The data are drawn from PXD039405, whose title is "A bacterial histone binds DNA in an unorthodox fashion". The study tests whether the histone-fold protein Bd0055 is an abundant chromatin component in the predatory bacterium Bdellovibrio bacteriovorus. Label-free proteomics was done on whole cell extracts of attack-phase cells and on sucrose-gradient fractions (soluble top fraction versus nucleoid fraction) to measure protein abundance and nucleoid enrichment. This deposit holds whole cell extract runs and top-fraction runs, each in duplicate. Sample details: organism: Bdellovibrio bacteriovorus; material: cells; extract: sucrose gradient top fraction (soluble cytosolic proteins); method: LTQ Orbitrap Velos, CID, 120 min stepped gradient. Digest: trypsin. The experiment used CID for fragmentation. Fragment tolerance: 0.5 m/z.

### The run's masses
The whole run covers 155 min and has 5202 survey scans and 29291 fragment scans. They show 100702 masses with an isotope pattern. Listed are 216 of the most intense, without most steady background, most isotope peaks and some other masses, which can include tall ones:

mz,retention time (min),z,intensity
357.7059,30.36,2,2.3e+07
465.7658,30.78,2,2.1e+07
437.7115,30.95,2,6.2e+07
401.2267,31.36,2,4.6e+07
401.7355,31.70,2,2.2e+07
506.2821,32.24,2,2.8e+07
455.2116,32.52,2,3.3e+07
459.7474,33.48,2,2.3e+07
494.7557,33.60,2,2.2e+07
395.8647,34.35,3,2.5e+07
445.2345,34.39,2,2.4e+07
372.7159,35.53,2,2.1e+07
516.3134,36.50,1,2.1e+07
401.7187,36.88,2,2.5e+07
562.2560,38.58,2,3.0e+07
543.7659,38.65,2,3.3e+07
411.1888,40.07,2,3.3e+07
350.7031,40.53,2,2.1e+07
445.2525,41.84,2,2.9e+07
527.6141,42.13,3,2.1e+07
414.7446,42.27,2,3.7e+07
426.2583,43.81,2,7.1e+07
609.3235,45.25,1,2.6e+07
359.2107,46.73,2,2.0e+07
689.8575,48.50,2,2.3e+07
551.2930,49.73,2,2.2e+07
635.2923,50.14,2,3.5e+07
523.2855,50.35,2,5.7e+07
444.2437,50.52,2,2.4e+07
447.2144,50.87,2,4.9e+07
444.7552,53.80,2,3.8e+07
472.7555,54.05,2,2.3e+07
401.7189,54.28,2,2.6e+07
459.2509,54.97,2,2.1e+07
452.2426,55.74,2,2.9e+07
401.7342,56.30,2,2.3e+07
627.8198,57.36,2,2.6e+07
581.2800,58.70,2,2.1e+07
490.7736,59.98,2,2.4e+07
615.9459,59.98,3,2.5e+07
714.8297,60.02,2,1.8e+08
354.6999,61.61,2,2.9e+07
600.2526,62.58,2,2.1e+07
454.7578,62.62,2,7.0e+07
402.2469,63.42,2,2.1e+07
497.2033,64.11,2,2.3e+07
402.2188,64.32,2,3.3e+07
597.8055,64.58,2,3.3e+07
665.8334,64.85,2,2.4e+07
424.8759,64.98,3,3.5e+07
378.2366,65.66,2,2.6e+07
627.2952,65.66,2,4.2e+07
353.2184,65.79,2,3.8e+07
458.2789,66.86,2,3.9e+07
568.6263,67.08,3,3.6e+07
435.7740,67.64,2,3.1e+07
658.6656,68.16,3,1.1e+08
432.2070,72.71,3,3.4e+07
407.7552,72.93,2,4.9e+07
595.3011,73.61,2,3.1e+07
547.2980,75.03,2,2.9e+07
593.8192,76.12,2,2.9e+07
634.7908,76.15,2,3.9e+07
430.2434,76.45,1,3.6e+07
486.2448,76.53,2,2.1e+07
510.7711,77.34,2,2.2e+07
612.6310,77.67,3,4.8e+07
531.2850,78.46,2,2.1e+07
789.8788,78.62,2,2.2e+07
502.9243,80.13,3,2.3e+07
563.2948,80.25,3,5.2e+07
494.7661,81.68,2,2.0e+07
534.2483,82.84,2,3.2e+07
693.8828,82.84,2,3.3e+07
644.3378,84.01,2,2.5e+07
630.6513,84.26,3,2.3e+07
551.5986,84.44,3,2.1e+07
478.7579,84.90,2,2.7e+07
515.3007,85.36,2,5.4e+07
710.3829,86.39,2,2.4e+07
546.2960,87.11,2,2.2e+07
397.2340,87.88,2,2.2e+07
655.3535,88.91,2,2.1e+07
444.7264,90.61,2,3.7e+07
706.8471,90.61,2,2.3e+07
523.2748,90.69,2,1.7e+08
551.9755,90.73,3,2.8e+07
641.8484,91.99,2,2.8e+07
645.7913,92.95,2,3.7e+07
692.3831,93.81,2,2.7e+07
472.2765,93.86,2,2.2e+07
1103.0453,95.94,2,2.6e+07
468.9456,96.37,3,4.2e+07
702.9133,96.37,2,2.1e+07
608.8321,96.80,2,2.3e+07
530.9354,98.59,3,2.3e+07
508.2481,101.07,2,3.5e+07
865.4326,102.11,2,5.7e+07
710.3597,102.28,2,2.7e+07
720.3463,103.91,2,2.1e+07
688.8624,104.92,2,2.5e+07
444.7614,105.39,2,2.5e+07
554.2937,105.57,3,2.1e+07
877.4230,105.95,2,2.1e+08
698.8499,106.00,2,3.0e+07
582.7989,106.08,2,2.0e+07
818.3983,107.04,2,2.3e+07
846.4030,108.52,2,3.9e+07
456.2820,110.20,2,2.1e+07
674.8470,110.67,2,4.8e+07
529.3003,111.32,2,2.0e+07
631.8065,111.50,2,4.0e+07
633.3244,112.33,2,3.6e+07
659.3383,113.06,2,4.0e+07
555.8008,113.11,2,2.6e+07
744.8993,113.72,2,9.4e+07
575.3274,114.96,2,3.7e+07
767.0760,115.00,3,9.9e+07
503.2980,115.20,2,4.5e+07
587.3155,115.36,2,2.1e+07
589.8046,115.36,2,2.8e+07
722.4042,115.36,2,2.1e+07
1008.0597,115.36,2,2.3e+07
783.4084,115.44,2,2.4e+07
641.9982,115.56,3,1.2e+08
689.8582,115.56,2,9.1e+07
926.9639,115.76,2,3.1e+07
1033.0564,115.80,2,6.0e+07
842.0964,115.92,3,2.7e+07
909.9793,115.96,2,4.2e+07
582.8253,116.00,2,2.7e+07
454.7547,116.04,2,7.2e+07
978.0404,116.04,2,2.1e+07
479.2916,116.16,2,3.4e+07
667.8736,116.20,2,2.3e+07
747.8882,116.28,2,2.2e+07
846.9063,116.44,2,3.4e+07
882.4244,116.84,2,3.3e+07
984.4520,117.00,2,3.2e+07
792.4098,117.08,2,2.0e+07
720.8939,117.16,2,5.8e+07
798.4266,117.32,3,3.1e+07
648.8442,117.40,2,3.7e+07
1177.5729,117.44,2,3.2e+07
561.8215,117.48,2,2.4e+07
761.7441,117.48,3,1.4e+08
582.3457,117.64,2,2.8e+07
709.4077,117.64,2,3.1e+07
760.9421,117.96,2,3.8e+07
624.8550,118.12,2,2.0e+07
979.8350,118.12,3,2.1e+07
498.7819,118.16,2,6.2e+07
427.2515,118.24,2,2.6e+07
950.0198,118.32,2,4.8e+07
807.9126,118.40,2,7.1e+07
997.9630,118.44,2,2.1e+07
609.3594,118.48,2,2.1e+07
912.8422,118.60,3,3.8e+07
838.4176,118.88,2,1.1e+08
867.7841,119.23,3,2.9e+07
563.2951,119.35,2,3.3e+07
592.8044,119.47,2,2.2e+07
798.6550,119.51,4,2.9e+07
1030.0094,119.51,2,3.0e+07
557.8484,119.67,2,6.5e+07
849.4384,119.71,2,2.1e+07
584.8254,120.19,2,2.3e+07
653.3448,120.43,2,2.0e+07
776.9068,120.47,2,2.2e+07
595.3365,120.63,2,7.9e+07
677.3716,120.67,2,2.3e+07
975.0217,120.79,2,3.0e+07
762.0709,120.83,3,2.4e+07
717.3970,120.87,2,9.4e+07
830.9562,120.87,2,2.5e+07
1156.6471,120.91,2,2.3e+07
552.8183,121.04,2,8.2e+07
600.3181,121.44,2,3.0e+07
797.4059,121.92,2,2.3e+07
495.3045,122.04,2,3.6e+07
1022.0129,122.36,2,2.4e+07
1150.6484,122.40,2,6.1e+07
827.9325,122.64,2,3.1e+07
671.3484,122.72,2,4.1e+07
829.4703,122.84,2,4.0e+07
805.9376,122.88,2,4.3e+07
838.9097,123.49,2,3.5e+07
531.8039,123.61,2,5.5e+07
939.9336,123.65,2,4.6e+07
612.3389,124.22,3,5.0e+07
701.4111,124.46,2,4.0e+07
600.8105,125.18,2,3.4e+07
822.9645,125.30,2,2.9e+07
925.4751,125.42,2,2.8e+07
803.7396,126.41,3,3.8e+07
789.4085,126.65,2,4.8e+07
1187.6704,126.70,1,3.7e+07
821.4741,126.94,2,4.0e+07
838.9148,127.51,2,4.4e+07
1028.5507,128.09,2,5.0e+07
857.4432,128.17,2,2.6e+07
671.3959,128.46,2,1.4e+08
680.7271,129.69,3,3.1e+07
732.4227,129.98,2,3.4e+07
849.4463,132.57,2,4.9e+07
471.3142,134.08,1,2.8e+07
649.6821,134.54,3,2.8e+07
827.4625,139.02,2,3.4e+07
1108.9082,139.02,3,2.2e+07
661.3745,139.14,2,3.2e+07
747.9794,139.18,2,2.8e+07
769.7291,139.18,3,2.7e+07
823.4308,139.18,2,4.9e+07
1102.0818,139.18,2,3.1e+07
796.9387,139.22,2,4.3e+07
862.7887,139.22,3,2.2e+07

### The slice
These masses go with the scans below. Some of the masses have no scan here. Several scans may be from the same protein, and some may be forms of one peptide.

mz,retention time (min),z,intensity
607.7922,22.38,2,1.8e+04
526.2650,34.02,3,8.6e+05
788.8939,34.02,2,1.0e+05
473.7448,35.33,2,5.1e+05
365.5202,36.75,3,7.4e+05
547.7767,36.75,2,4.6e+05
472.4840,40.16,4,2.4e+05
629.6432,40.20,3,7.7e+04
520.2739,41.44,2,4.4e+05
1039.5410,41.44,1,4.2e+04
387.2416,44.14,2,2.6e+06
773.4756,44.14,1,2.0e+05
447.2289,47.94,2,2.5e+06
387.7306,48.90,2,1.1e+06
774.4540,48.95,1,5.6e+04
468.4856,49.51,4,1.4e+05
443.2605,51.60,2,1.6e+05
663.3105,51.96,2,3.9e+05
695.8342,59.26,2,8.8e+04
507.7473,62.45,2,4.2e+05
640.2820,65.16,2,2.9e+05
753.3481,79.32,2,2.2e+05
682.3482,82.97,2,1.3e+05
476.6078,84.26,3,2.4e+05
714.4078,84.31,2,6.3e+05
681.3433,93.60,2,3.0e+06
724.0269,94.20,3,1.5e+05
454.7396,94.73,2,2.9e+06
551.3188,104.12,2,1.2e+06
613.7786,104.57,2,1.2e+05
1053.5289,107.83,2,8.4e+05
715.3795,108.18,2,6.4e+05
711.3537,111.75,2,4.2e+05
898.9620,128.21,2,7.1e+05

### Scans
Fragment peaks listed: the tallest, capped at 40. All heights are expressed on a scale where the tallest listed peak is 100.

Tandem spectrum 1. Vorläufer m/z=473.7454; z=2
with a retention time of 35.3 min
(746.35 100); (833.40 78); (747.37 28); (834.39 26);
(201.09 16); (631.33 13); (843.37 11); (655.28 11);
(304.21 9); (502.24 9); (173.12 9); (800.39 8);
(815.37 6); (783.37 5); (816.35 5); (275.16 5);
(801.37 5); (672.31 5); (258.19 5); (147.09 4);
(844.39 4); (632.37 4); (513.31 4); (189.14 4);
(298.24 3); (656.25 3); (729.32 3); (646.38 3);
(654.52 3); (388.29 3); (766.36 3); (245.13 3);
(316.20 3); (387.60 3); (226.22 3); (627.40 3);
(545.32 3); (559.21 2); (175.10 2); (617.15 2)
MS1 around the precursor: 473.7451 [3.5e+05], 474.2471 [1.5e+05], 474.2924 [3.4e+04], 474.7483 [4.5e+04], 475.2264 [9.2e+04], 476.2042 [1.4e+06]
Ranked matches:
1. ISDENIQK (99%)
Protein: Transport protein involved in the [Fe-S] cluster assembly (sufD, Q6MRA4)
Assigned peaks: y1 (147.09), a2 (173.12), b2 (201.09), y2-NH3 (258.19), y2 (275.16), b3-H2O (298.24), y3 (388.29), y4 (502.24), b5 (559.21), y5 (631.33), y5 13C (632.37), b6-NH3 (655.28), b6-NH3 13C (656.25), b6 (672.31), y6-NH3 (729.32), y6 (746.35), y6 13C (747.37), b7-NH3 (783.37), b7 (800.39), b7 13C (801.37), y7-H2O (815.37), y7 (833.40), y7 13C (834.39)

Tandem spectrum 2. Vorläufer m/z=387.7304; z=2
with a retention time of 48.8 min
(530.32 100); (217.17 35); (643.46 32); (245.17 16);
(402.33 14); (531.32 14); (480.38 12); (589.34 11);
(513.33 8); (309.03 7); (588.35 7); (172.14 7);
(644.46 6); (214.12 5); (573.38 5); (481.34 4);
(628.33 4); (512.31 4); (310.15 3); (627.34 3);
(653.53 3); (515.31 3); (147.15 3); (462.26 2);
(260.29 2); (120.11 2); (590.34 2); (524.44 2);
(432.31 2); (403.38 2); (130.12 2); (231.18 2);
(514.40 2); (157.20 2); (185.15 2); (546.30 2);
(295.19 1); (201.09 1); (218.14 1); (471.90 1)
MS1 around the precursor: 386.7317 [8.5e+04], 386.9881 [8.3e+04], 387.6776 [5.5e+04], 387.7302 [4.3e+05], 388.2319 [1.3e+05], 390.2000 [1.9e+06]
Ranked matches:
1. MLQAAIK (95%)
Protein: Glutamyl-tRNA amidotransferase (Bd0240, Q6MR59)
Assigned peaks: y1 (147.15), a2 (217.17), b2 (245.17), y2 (260.29), y4 (402.33), y4 13C (403.38), y5-H2O (512.31), y5-NH3 (513.33), y5-NH3 13C (514.40), b5 (515.31), y5 (530.32), y5 13C (531.32), b6 (628.33), y6 (643.46), y6 13C (644.46)

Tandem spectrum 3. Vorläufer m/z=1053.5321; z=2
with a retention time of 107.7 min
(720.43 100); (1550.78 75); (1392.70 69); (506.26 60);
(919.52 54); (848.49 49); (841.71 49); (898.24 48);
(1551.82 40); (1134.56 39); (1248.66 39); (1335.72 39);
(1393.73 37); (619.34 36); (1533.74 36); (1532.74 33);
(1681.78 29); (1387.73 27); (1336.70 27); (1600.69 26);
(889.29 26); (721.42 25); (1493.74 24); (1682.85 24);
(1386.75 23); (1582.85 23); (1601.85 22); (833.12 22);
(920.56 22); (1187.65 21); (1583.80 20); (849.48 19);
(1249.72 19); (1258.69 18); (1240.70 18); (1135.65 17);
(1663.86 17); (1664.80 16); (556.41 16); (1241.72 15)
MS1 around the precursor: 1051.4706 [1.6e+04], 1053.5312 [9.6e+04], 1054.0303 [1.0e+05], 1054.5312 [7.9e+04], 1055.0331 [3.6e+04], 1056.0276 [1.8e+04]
Ranked matches:
1. VVLIMGTGSNNTAQTIEDSR (99%)
Protein: 4-hydroxy-tetrahydrodipicolinate synthase (dapA, Q6MRM9)
Assigned peaks: y4 (506.26), b5 (556.41), y5 (619.34), y6 (720.43), y6 13C (721.42), y16^2 (841.71), y7 (848.49), y7 13C (849.48), y17^2 (898.24), y8 (919.52), y8 13C (920.56), y10 (1134.56), y10 13C (1135.65), b12 (1187.65), b13-H2O (1240.70), y11 (1248.66), y11 13C (1249.72), b13 (1258.69), y12 (1335.72), y12 13C (1336.70), b14 (1386.75), y13 (1392.70), y13 13C (1393.73), y14 (1493.74), y15-NH3 (1533.74), y15 (1550.78), y15 13C (1551.82), b16-H2O (1582.85), b16-H2O 13C (1583.80), y16-H2O (1663.86), y16 (1681.78), y16 13C (1682.85)

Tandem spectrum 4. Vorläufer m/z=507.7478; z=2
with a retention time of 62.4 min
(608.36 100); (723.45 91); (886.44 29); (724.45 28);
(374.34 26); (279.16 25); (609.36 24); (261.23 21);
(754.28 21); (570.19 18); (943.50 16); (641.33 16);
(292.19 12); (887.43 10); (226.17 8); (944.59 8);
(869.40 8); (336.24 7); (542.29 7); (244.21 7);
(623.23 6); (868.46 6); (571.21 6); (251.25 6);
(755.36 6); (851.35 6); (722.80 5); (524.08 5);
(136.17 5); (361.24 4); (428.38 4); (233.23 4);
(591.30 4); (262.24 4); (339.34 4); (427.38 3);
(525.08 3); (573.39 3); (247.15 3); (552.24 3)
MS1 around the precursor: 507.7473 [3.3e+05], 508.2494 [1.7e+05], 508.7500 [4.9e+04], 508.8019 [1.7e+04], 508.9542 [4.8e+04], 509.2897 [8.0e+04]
Ranked matches:
1. AGYDYALNK (99%)
Protein: Transport protein involved in the [Fe-S] cluster assembly (sufD, Q6MRA4)
Assigned peaks: imm. Y (136.17), y2-NH3 (244.21), y2 (261.23), b3 (292.19), y3 (374.34), y4-H2O (427.38), y4-NH3 (428.38), a5 (542.29), b5-H2O (552.24), b5 (570.19), b5 13C (571.21), y5-NH3 (591.30), y5 (608.36), y5 13C (609.36), b6-H2O (623.23), b6 (641.33), y6 (723.45), y6 13C (724.45), b7 (754.28), b7 13C (755.36), b8-NH3 (851.35), y7-NH3 (869.40), y7 (886.44), y7 13C (887.43), y8 (943.50), y8 13C (944.59)

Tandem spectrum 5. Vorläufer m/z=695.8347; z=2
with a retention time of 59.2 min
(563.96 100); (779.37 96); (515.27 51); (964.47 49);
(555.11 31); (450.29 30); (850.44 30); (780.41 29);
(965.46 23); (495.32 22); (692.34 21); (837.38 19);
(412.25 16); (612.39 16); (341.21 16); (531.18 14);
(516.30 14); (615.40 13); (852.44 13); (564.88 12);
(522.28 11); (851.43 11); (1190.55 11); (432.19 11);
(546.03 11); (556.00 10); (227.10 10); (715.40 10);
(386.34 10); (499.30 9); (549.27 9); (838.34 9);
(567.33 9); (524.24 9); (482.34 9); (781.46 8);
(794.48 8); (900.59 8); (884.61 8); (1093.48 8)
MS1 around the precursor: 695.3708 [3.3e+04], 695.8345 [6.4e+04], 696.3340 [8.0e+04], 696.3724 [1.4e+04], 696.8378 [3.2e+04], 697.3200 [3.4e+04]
Ranked matches:
1. LSPENASLEQM(+15.99)R (99%)
Protein: histidine kinase (Bd3450, Q6MHT8)
Assigned peaks: y3-H2O (432.19), y3 (450.29), b5-NH3 (524.24), b6 (612.39), y5 (692.34), y6 (779.37), y6 13C (780.41), b8-H2O (794.48), y7 (850.44), y7 13C (851.43), y8 (964.47), y8 13C (965.46), y9 (1093.48), y10 (1190.55)

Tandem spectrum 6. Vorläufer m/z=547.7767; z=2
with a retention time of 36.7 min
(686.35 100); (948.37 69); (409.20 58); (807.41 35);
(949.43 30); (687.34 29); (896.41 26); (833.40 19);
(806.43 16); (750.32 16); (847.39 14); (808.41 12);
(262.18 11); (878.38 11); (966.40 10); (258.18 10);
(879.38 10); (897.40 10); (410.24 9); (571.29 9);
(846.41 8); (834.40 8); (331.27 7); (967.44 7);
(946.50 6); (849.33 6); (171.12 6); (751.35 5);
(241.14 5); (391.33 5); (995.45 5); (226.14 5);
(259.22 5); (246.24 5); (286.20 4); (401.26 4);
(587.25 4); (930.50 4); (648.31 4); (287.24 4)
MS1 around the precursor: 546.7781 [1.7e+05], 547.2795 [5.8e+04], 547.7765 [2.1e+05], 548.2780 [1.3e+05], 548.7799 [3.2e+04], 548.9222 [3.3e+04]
Ranked matches:
1. VVSREDFDK (99%)
Protein: Cytochrome c oxidase subunit 2 (ctaC, Q6MR15)
Assigned peaks: a2 (171.12), a3 (258.18), y2 (262.18), b3 (286.20), y3-H2O (391.33), y3 (409.20), y3 13C (410.24), b5 (571.29), b6 (686.35), b6 13C (687.34), b7 (833.40), b7 13C (834.40), y7-H2O (878.38), y7 (896.41), y7 13C (897.40), b8-H2O (930.50), b8 (948.37), b8 13C (949.43), y8 (995.45)

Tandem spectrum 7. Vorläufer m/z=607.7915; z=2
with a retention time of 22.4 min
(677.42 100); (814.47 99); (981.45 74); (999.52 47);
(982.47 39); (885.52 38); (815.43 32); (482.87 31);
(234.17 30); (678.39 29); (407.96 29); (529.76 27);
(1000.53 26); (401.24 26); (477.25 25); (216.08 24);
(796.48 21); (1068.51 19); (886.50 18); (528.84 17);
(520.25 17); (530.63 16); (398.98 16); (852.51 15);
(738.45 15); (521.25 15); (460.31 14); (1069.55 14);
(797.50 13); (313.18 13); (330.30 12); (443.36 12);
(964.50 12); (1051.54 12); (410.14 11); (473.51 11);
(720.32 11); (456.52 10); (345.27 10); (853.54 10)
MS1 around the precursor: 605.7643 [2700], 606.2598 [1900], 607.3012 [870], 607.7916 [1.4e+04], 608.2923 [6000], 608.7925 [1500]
Ranked matches:
1. SQNAHSLNESK (99%)
Protein: Putative DNA protection during starvation or oxydative stress transcription regulator protein (dps, Q6MJZ6)
Assigned peaks: b2 (216.08), y2 (234.17), b3-NH3 (313.18), b3 or y6-H2O^2 (330.30), y3-H2O (345.27), b4 (401.24), y7^2 (407.96), y8^2 (443.36), y4-NH3 (460.31), y4 (477.25), b5-H2O (520.25), y6 (677.42), y6 13C (678.39), b7-H2O (720.32), b7 (738.45), y7-H2O (796.48), y7-H2O 13C (797.50), y7 (814.47), y7 13C (815.43), b8 (852.51), b8 13C (853.54), y8 (885.52), y8 13C (886.50), b9-NH3 (964.50), b9 (981.45), b9 13C (982.47), y9 (999.52), y9 13C (1000.53), b10-NH3 (1051.54), b10 (1068.51), b10 13C (1069.55)

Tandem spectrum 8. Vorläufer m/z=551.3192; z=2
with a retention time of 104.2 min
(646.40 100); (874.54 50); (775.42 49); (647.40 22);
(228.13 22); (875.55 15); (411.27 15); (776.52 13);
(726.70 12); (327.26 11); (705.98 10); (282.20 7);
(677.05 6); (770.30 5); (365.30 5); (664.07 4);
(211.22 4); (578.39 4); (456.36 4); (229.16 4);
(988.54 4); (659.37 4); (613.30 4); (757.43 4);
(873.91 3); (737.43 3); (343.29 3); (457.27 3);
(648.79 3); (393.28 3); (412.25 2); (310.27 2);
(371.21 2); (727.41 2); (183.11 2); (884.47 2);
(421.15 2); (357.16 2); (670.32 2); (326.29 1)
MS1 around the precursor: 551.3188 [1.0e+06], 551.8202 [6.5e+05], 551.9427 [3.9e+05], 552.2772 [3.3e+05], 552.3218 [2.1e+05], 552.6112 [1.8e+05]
Ranked matches:
1. LNVEPALFAK (99%)
Protein: Molybdopterin oxidoreductase, iron-sulfur binding subunit (hmoA, Q6MML9)
Assigned peaks: b2-NH3 (211.22), b2 (228.13), b3-NH3 (310.27), b3 (327.26), y3 (365.30), b4 (456.36), y6 (646.40), y6 13C (647.40), b7 (737.43), y7-H2O (757.43), y7 (775.42), y7 13C (776.52), y8 (874.54), y8 13C (875.55), b8 (884.47), y9 (988.54)

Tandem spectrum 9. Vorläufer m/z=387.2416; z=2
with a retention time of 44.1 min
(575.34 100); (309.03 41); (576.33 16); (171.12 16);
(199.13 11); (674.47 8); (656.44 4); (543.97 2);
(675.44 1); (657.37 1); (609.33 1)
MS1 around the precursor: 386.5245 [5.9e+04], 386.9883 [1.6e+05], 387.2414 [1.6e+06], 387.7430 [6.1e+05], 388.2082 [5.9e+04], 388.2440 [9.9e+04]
Ranked matches:
1. VVSEVIK (90%)
Protein: Glutamyl-tRNA amidotransferase (Bd0240, Q6MR59)
Assigned peaks: a2 (171.12), b2 (199.13), y5 (575.34), y5 13C (576.33), b6-H2O (609.33), y6-H2O (656.44), y6 (674.47), y6 13C (675.44)

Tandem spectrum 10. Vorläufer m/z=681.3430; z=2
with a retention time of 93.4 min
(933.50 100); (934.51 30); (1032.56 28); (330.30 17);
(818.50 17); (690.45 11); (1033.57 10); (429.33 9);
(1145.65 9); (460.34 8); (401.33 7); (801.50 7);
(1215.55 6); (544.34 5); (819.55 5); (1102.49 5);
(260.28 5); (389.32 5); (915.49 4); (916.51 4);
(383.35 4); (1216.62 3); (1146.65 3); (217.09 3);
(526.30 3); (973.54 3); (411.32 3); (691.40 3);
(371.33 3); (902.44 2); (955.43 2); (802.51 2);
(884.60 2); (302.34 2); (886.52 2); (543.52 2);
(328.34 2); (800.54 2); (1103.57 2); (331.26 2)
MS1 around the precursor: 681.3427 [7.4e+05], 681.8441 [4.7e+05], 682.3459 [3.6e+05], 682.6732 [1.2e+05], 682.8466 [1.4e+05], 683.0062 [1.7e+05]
Ranked matches:
1. TDLVDQETAELK (99%)
Protein: Glutamyl-tRNA amidotransferase (Bd0240, Q6MR59)
Assigned peaks: b2 (217.09), y2 (260.28), a3 (302.34), b3 (330.30), y3-H2O (371.33), y3 (389.32), a4 (401.33), b4-H2O (411.32), b4 (429.33), y4 (460.34), b5-H2O (526.30), y5-H2O (543.52), y6 (690.45), y6 13C (691.40), y7-H2O (800.54), y7 (818.50), y7 13C (819.55), b8-H2O (884.60), b8 (902.44), y8-H2O (915.49), y8 (933.50), y8 13C (934.51), b9-H2O (955.43), b9 (973.54), y9 (1032.56), y9 13C (1033.57), b10 (1102.49), b10 13C (1103.57), y10 (1145.65), y10 13C (1146.65), b11 (1215.55), b11 13C (1216.62)

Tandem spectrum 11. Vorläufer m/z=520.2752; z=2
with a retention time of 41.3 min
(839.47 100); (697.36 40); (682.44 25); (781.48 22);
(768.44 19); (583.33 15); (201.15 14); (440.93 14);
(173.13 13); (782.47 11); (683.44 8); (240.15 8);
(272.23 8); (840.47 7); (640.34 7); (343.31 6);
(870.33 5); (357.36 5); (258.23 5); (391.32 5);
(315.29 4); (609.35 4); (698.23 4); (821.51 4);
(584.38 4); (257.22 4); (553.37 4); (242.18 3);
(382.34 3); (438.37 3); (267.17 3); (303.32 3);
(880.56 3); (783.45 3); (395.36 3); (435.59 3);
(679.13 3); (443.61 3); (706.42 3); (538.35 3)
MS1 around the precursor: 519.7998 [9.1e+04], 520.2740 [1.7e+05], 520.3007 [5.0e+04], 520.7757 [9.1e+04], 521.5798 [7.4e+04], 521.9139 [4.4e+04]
Ranked matches:
1. TVAAGSSATFK (99%)
Protein: Molybdopterin oxidoreductase, iron-sulfur binding subunit (hmoA, Q6MML9)
Assigned peaks: a2 (173.13), b2 (201.15), b3 (272.23), a4 (315.29), b4 (343.31), b5-H2O (382.34), y3 (395.36), y5 (553.37), y6 (640.34), y7 (697.36), y7 13C (698.23), y8 (768.44), y9-H2O (821.51), y9 (839.47), y9 13C (840.47)

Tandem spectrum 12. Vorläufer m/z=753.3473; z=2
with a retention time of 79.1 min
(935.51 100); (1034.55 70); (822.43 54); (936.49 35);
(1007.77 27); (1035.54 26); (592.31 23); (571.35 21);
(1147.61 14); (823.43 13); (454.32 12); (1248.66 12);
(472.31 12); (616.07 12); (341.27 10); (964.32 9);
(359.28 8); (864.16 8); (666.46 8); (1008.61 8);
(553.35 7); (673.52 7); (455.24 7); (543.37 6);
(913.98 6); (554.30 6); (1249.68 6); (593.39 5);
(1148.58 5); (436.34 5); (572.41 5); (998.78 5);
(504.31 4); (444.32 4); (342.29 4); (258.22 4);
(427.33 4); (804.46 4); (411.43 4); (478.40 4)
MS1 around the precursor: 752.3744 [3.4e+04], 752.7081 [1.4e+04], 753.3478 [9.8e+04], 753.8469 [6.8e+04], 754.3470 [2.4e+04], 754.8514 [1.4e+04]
Ranked matches:
1. C(+57.02)PTLVIDDNSTDR (99%)
Protein: Response regulator (B9G79_02310, A0A1Z3N4T7)
Assigned peaks: b2 (258.22), b3-H2O (341.27), b3 (359.28), a4 (444.32), b4-H2O (454.32), b4 (472.31), y4 (478.40), a5 (543.37), b5-H2O (553.35), b5 (571.35), b5 13C (572.41), y5 (592.31), y5 13C (593.39), y11-H2O^2 (616.07), b6-H2O (666.46), y12^2 (673.52), y7-H2O (804.46), y7 (822.43), y7 13C (823.43), y8 (935.51), y8 13C (936.49), y9 (1034.55), y9 13C (1035.54), y10 (1147.61), y10 13C (1148.58), y11 (1248.66), y11 13C (1249.68)

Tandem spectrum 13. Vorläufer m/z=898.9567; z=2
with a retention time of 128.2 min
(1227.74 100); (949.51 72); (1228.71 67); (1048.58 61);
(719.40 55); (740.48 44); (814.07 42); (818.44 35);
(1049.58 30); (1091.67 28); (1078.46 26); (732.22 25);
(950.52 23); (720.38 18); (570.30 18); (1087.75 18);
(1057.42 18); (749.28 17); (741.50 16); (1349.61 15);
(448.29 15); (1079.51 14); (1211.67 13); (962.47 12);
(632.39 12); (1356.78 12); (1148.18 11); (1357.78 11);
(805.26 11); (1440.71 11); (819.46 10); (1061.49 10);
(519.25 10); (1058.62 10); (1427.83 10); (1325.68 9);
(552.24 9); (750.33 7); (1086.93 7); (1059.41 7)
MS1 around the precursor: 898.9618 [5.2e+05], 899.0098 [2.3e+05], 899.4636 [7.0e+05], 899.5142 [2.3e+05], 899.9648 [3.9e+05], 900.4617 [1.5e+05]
Ranked matches:
1. AVWDNYVMVSLATAEK (90%)
Protein: Molybdopterin oxidoreductase, iron-sulfur binding subunit (hmoA, Q6MML9)
Assigned peaks: y4 (448.29), y5 (519.25), y6 (632.39), y7 (719.40), y7 13C (720.38), b6-NH3 (732.22), b6 (749.28), b6 13C (750.33), y14^2 (814.07), y8 (818.44), y8 13C (819.46), y9 (949.51), y9 13C (950.52), b8-NH3 (962.47), y10 (1048.58), y10 13C (1049.58), b9-NH3 (1061.49), b9 (1078.46), b9 13C (1079.51), y11 (1211.67), y12 (1325.68), b12 (1349.61), y13 (1440.71)

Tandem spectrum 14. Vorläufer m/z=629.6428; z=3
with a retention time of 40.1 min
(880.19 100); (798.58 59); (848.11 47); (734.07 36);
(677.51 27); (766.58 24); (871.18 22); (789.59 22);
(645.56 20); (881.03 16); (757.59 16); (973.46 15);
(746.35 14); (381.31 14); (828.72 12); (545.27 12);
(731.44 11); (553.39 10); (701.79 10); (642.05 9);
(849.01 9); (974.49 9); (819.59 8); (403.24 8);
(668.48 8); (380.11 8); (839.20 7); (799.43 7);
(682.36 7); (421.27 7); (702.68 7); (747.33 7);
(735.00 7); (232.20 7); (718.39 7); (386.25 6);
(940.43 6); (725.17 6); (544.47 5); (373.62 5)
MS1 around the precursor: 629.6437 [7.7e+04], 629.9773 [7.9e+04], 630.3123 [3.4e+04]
Ranked matches:
1. KYELAITQGHHTM(+15.99)EGR (99%)
Protein: Molybdopterin oxidoreductase, iron-sulfur binding subunit (hmoA, Q6MML9)
Assigned peaks: y2 (232.20), y6^2 (373.62), b10^3 (381.31), b3-H2O (403.24), b3 (421.27), y11^2 (642.05), y12-H2O^2 (668.48), y12^2 (677.51), b6 (718.39), y13^2 (734.07), y6 (746.35), y6 13C (747.33), y14-H2O^2 (789.59), y14^2 (798.58), b7 or b14-H2O^2 (819.59), b14^2 (828.72), b15-H2O^2 (848.11), y15^2 (880.19), y8 (940.43)

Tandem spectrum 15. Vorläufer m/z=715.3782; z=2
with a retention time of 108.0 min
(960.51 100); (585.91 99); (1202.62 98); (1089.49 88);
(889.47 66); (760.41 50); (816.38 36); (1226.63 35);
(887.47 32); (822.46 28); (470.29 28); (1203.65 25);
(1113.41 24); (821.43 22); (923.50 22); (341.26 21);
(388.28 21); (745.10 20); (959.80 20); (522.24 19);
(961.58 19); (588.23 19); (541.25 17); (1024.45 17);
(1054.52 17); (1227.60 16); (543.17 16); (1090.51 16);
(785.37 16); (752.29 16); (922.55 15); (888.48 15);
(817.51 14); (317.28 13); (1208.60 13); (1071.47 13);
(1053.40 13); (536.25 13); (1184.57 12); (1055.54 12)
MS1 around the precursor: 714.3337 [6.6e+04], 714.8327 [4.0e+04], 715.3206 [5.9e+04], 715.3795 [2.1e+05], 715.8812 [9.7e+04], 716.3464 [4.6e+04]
Ranked matches:
1. NILEAEDGSIALGK (99%)
Protein: Response regulator (B9G79_02310, A0A1Z3N4T7)
Assigned peaks: y3 (317.28), b3 (341.26), y4 (388.28), b4 (470.29), b5 (541.25), y6 (588.23), y8 (760.41), b7 (785.37), y9 (889.47), y10 (960.51), y10 13C (961.58), b10-H2O (1024.45), y11 (1089.49), y11 13C (1090.51), b11 (1113.41), y12-H2O (1184.57), y12 (1202.62), y12 13C (1203.65), b12-H2O (1208.60), b12 (1226.63), b12 13C (1227.60)

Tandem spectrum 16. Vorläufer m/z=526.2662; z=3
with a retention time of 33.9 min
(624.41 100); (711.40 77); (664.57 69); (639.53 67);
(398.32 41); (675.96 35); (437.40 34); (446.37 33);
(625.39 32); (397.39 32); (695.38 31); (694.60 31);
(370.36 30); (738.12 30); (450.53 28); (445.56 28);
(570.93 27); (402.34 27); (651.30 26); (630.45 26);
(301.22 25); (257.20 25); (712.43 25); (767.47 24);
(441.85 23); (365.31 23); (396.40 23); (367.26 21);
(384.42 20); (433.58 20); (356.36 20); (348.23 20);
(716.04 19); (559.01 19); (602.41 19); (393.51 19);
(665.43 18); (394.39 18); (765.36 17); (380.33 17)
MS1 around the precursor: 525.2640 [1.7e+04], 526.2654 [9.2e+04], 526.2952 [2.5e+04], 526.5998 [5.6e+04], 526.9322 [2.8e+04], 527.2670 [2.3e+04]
Ranked matches:
1. GNQHVDNTSLINHK (99%)
Protein: Transport protein involved in the [Fe-S] cluster assembly (sufD, Q6MRA4)
Assigned peaks: y6^2 (356.36), y3 (398.32), b8^2 (433.58), y10^2 (570.93), y5 (624.41), y5 13C (625.39), y11-H2O^2 (630.45), y11^2 (639.53), b6 (651.30), y6 (711.40), y6 13C (712.43), b13^2 (716.04), b7 (765.36)

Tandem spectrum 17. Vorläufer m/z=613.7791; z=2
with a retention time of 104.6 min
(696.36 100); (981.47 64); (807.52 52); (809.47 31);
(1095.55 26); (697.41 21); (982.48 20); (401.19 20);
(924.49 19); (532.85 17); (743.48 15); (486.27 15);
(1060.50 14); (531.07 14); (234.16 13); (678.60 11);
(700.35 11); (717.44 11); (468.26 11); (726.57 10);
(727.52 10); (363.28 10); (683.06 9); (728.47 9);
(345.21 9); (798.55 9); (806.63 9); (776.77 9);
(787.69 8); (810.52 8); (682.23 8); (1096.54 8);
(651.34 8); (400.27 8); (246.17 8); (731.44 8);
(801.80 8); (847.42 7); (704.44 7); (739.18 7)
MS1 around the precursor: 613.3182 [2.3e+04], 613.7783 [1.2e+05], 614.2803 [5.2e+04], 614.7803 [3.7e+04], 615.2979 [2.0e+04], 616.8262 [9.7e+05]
Ranked matches:
1. MNGDIWFESK (99%)
Protein: histidine kinase (Bd3450, Q6MHT8)
Assigned peaks: y2 (234.16), b2 (246.17), y3-H2O (345.21), y3 (363.28), b4-H2O (400.27), b4-NH3 (401.19), y5 (696.36), y5 13C (697.41), b6-NH3 (700.35), b6 (717.44), y6 (809.47), y6 13C (810.52), b7-NH3 (847.42), y7 (924.49), y8 (981.47), y8 13C (982.48), y9 (1095.55), y9 13C (1096.54)

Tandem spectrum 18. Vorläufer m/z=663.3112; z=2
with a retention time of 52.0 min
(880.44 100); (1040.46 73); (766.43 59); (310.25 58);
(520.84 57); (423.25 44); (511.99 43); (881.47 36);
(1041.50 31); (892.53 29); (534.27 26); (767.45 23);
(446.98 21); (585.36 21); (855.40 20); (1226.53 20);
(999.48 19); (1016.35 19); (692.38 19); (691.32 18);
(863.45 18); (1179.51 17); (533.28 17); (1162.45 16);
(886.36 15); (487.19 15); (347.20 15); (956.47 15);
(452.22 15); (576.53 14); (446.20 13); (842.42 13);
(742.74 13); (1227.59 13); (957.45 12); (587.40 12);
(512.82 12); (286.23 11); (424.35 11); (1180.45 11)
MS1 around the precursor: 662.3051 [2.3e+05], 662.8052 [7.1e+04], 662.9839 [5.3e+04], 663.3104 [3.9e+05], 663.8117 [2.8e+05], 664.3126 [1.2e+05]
Ranked matches:
1. VGEC(+57.02)NTNQLYK (99%)
Protein: Transport protein involved in the [Fe-S] cluster assembly (sufD, Q6MRA4)
Assigned peaks: b3 (286.23), y2 (310.25), y3 (423.25), y3 13C (424.35), b4 (446.20), y8^2 (520.84), y4-H2O (533.28), y4-NH3 (534.27), y9^2 (585.36), y6 (766.43), y6 13C (767.45), y7-NH3 (863.45), y7 (880.44), y7 13C (881.47), b8-NH3 (886.36), b9-NH3 (999.48), b9 (1016.35), y8 (1040.46), y8 13C (1041.50), b10-NH3 (1162.45), b10 (1179.51), b10 13C (1180.45), y10 (1226.53), y10 13C (1227.59)

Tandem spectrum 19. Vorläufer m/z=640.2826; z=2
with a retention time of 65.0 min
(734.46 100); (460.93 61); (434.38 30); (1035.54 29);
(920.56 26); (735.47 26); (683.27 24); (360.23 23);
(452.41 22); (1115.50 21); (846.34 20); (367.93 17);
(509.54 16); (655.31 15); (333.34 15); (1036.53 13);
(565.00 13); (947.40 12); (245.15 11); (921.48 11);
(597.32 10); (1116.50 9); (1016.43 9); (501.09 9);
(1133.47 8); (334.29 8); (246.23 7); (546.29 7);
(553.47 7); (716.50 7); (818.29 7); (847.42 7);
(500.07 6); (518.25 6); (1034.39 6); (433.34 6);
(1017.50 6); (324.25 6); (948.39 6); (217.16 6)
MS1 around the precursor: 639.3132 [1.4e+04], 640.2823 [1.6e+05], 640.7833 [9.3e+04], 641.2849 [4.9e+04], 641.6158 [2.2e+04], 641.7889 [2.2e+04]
Ranked matches:
1. DEDWHYTSVK (99%)
Protein: Transport protein involved in the [Fe-S] cluster assembly (sufD, Q6MRA4)
Assigned peaks: a2 (217.16), b2 (245.15), y2 (246.23), y3 (333.34), b3 (360.23), y6^2 (367.93), y4 (434.38), y7^2 (460.93), y8-H2O^2 (509.54), a4 (518.25), b4 (546.29), y5 (597.32), a5 (655.31), b5 (683.27), y6-H2O (716.50), y6 (734.46), y6 13C (735.47), a6 (818.29), b6 (846.34), b6 13C (847.42), y7 (920.56), y7 13C (921.48), b7 (947.40), b7 13C (948.39), b8-H2O (1016.43), b8 (1034.39), y8 (1035.54), y8 13C (1036.53), b9-H2O (1115.50), b9-H2O 13C (1116.50), b9 (1133.47)

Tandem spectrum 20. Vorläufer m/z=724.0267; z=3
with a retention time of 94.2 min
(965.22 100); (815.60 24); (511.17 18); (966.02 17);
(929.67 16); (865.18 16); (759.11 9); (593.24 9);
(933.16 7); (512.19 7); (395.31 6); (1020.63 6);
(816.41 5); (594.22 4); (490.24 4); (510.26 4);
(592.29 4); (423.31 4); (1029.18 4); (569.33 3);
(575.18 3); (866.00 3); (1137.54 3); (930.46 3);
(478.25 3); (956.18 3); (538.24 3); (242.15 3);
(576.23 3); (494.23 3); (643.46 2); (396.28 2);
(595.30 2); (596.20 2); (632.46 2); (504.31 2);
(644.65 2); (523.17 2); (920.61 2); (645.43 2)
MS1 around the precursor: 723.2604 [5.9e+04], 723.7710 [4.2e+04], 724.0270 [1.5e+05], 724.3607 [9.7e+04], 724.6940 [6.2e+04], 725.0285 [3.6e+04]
Ranked matches:
1. LQAEVLEEDLNTTSHPVM(+15.99)K (90%)
Protein: histidine kinase (Bd3450, Q6MHT8)
Assigned peaks: b2 (242.15), y4 (490.24), y13^2 (759.11), y14^2 or y7 (815.60), y15^2 (865.18), y16^2 (929.67), y17^2 (965.22), y18^2 (1029.18)

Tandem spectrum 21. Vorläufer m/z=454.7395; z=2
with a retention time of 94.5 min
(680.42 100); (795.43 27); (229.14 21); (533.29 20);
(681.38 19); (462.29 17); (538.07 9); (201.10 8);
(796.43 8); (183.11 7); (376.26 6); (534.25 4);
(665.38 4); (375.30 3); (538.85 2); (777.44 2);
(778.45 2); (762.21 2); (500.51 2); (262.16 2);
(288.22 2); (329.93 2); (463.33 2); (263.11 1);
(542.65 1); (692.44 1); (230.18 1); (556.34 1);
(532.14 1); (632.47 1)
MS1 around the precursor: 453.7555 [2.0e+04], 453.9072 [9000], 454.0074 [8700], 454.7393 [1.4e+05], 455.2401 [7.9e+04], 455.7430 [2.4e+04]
Ranked matches:
1. IDFASLDK (99%)
Protein: 4-hydroxy-tetrahydrodipicolinate synthase (dapA, Q6MRM9)
Assigned peaks: a2 (201.10), b2 (229.14), y2 (262.16), y3 (375.30), b3 (376.26), y4 (462.29), y4 13C (463.33), y5 (533.29), b5 (534.25), y6 (680.42), y6 13C (681.38), y7-H2O (777.44), y7 (795.43), y7 13C (796.43)

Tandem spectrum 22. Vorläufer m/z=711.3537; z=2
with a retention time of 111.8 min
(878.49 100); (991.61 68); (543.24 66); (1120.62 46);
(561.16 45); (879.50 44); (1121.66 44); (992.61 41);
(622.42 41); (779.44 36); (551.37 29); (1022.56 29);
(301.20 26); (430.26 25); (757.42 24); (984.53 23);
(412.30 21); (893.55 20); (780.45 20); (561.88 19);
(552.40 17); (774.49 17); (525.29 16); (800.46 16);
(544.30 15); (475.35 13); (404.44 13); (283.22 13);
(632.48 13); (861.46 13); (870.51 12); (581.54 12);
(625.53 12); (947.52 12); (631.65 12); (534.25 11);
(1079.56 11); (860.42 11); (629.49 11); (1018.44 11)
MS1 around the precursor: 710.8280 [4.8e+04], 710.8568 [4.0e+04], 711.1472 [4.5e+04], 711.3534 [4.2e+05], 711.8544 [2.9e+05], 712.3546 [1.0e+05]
Ranked matches:
1. DANVESLAFATGAR (90%)
Protein: Transport protein involved in the [Fe-S] cluster assembly (sufD, Q6MRA4)
Assigned peaks: b3-H2O (283.22), b3 (301.20), y4 (404.44), y5 (475.35), y6 (622.42), b8 (800.46), y9 (893.55), b9 (947.52), b10 (1018.44), y10 (1022.56), y11 (1121.66)

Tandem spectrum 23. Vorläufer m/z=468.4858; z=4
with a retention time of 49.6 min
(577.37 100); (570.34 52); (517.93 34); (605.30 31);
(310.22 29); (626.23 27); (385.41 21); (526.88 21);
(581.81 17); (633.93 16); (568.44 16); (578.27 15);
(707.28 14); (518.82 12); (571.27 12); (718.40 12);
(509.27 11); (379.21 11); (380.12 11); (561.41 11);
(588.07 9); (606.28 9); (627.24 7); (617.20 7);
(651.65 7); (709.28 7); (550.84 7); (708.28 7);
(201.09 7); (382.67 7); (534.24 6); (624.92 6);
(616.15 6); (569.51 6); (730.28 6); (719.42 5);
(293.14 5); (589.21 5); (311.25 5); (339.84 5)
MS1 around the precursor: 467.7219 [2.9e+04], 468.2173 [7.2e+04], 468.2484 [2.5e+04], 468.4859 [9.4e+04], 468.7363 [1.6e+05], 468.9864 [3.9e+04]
Against scan 14, the neutral mass is about 15.99 Da lighter. Recurring here: that scan's b6. Shifted by that mass, divided by the ion's charge: scan 14's y6 to 730.28, y11^2 to 633.93.
Ranked matches:
1. KYELAITQGHHTMEGR (90%)
Protein: Molybdopterin oxidoreductase, iron-sulfur binding subunit (hmoA, Q6MML9)
Assigned peaks: y10^3 (385.41), y9-H2O^2 (517.93), y9^2 (526.88), b4 (534.24), y10-H2O^2 (568.44), y10^2 (577.37), y15^3 (581.81), b5 (605.30), b5 13C (606.28), y11^2 (633.93), b6 (718.40), b6 13C (719.42), y6 (730.28)

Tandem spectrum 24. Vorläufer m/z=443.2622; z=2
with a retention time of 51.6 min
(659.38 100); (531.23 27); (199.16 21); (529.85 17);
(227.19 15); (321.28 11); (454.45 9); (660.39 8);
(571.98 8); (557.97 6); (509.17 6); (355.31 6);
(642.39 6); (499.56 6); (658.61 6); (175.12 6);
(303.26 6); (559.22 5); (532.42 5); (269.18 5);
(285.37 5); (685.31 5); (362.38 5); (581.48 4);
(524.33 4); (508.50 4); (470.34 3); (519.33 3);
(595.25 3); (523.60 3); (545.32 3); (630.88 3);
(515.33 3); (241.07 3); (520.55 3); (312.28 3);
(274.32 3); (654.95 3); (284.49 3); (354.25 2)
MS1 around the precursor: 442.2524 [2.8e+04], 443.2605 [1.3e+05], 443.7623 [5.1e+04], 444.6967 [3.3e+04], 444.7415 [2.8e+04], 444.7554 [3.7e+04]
Ranked matches:
1. LIQDIQR (80%)
Protein: histidine kinase (Bd3450, Q6MHT8), if the peptide is right
Assigned peaks: y1 (175.12), a2 (199.16), b2 (227.19), y2 (303.26), y5-H2O^2 (321.28), b3 (355.31), b4 (470.34), y4 (531.23), y4 13C (532.42), y5-NH3 (642.39), y5 (659.38), y5 13C (660.39)

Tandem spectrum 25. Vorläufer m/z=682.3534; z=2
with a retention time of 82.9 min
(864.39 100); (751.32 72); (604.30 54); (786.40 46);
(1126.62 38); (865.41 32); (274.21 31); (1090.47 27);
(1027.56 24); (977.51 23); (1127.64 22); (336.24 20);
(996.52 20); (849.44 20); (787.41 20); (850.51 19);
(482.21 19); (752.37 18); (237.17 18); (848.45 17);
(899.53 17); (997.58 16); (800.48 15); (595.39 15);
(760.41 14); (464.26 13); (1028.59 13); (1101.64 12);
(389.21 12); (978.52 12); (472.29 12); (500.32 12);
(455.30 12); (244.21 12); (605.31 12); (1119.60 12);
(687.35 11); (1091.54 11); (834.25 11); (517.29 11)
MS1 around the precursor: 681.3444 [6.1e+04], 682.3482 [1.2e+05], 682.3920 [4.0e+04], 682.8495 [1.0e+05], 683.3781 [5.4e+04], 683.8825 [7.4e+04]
Ranked matches:
1. LGSEILM(+15.99)SQDVR (90%)
Protein: histidine kinase (Bd3450, Q6MHT8)
Assigned peaks: y2 (274.21), y3 (389.21), a5 (472.29), b5-H2O (482.21), b5 (500.32), y4 (517.29), b6-H2O (595.39), y5 (604.30), y5 13C (605.31), y6 (751.32), y6 13C (752.37), b7 (760.41), y7 (864.39), y7 13C (865.41), y8 (977.51), y8 13C (978.52), b10 (1090.47), b10 13C (1091.54)

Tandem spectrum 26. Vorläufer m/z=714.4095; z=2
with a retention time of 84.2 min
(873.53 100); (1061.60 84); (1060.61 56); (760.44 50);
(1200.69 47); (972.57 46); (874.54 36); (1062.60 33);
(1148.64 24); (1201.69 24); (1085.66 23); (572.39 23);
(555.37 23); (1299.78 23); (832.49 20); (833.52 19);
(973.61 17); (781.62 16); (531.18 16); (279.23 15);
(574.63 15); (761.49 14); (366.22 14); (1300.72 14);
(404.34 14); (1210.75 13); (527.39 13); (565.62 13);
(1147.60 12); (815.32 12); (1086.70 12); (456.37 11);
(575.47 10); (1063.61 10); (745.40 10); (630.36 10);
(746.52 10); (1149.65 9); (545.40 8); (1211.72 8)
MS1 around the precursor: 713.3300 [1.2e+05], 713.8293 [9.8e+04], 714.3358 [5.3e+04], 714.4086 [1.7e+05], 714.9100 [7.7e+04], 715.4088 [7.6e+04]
Ranked matches:
1. KVDLVLINEGEAK (99%)
Protein: Carbohydrate kinase, PfkB family (pfkB, Q6MPV6)
Assigned peaks: y4 (404.34), b4 (456.37), a5 (527.39), b5 (555.37), y6-NH3 (630.36), y7 (760.44), y7 13C (761.49), b7 (781.62), y8 (873.53), y8 13C (874.54), y9 (972.57), y9 13C (973.61), y10 (1085.66), y10 13C (1086.70), y11 (1200.69), y11 13C (1201.69), b11 (1210.75), b11 13C (1211.72), y12 (1299.78), y12 13C (1300.72)

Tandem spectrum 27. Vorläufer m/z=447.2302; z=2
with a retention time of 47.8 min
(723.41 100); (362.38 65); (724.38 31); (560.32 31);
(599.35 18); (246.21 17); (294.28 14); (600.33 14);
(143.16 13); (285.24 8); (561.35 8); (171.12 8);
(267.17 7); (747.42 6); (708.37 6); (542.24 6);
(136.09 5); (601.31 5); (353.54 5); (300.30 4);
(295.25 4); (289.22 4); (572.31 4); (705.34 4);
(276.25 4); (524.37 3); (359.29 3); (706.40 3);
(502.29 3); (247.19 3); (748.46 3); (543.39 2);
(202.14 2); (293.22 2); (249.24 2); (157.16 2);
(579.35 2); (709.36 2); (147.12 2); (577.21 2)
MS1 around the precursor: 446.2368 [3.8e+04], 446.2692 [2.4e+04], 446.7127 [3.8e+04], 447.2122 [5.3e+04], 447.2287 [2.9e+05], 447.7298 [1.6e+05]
Ranked matches:
1. GLYEHFK (90%)
Protein: 4-hydroxy-tetrahydrodipicolinate synthase (dapA, Q6MRM9)
Assigned peaks: imm. Y (136.09), a2 (143.16), y1 (147.12), b2 (171.12), y2-H2O (276.25), y2 (294.28), y5^2 (362.38), y4-H2O (542.24), y4 (560.32), y4 13C (561.35), a5 (572.31), y5-H2O (705.34), y5 (723.41), y5 13C (724.38), b6 (747.42), b6 13C (748.46)

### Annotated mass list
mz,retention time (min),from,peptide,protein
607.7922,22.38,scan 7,SQNAHSLNESK,dps
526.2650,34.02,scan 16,GNQHVDNTSLINHK,sufD
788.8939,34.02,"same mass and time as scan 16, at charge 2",GNQHVDNTSLINHK,sufD
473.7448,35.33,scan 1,ISDENIQK,sufD
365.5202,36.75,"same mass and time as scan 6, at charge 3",VVSREDFDK,ctaC
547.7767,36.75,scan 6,VVSREDFDK,ctaC
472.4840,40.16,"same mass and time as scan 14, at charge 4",KYELAITQGHHTM(+15.99)EGR,hmoA
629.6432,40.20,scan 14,KYELAITQGHHTM(+15.99)EGR,hmoA
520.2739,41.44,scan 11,TVAAGSSATFK,hmoA
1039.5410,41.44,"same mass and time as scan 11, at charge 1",TVAAGSSATFK,hmoA
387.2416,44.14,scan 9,VVSEVIK,Glutamyl-tRNA amidotransferase (Q6MR59)
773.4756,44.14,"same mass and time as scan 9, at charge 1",VVSEVIK,Glutamyl-tRNA amidotransferase (Q6MR59)
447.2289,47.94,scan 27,GLYEHFK,dapA
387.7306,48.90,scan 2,MLQAAIK,Glutamyl-tRNA amidotransferase (Q6MR59)
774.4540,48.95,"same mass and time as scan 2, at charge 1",MLQAAIK,Glutamyl-tRNA amidotransferase (Q6MR59)
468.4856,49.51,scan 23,KYELAITQGHHTMEGR,hmoA
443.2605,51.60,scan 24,LIQDIQR (uncertain),"histidine kinase (Q6MHT8), if the peptide is right"
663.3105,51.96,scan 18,VGEC(+57.02)NTNQLYK,sufD
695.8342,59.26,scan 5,LSPENASLEQM(+15.99)R,histidine kinase (Q6MHT8)
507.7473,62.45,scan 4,AGYDYALNK,sufD
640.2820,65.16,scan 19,DEDWHYTSVK,sufD
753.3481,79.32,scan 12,C(+57.02)PTLVIDDNSTDR,Response regulator (A0A1Z3N4T7)
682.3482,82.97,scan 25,LGSEILM(+15.99)SQDVR,histidine kinase (Q6MHT8)
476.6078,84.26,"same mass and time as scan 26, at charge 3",KVDLVLINEGEAK,pfkB
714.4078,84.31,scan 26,KVDLVLINEGEAK,pfkB
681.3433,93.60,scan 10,TDLVDQETAELK,Glutamyl-tRNA amidotransferase (Q6MR59)
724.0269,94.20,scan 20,LQAEVLEEDLNTTSHPVM(+15.99)K,histidine kinase (Q6MHT8)
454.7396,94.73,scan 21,IDFASLDK,dapA
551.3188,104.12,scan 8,LNVEPALFAK,hmoA
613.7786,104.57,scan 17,MNGDIWFESK,histidine kinase (Q6MHT8)
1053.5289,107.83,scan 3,VVLIMGTGSNNTAQTIEDSR,dapA
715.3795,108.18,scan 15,NILEAEDGSIALGK,Response regulator (A0A1Z3N4T7)
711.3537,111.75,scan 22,DANVESLAFATGAR,sufD
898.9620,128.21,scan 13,AVWDNYVMVSLATAEK,hmoA

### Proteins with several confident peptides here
- Scans 1, 4, 16, 18, 19 and 22: 6 peptides of Transport protein involved in the [Fe-S] cluster assembly (sufD, Q6MRA4). These scans cover residues 26-34, 41-50, 232-245, 272-296 and 395-402 of its 419 residues.
- Scans 2, 9 and 10: 3 peptides of Glutamyl-tRNA amidotransferase (Bd0240, Q6MR59). These scans cover residues 28-34, 74-85 and 138-144 of its 148 residues.
- Scans 3, 21 and 27: 3 peptides of 4-hydroxy-tetrahydrodipicolinate synthase (dapA, Q6MRM9). These scans cover residues 20-27, 72-91 and 115-121 of its 293 residues.
- Scans 5, 17, 20 and 25: 4 peptides of histidine kinase (Bd3450, Q6MHT8). These scans cover residues 37-48, 106-124, 239-250 and 266-275 of its 291 residues. Scan 24 may belong here too.
- Scans 8, 11, 13, 14 and 23: 4 peptides of Molybdopterin oxidoreductase, iron-sulfur binding subunit (hmoA, Q6MML9). These scans cover residues 350-359, 636-651, 717-727 and 732-747 of its 1033 residues.
- Scans 12 and 15: 2 peptides of Response regulator (B9G79_02310, A0A1Z3N4T7). These scans cover residues 8-20 and 34-47 of its 132 residues.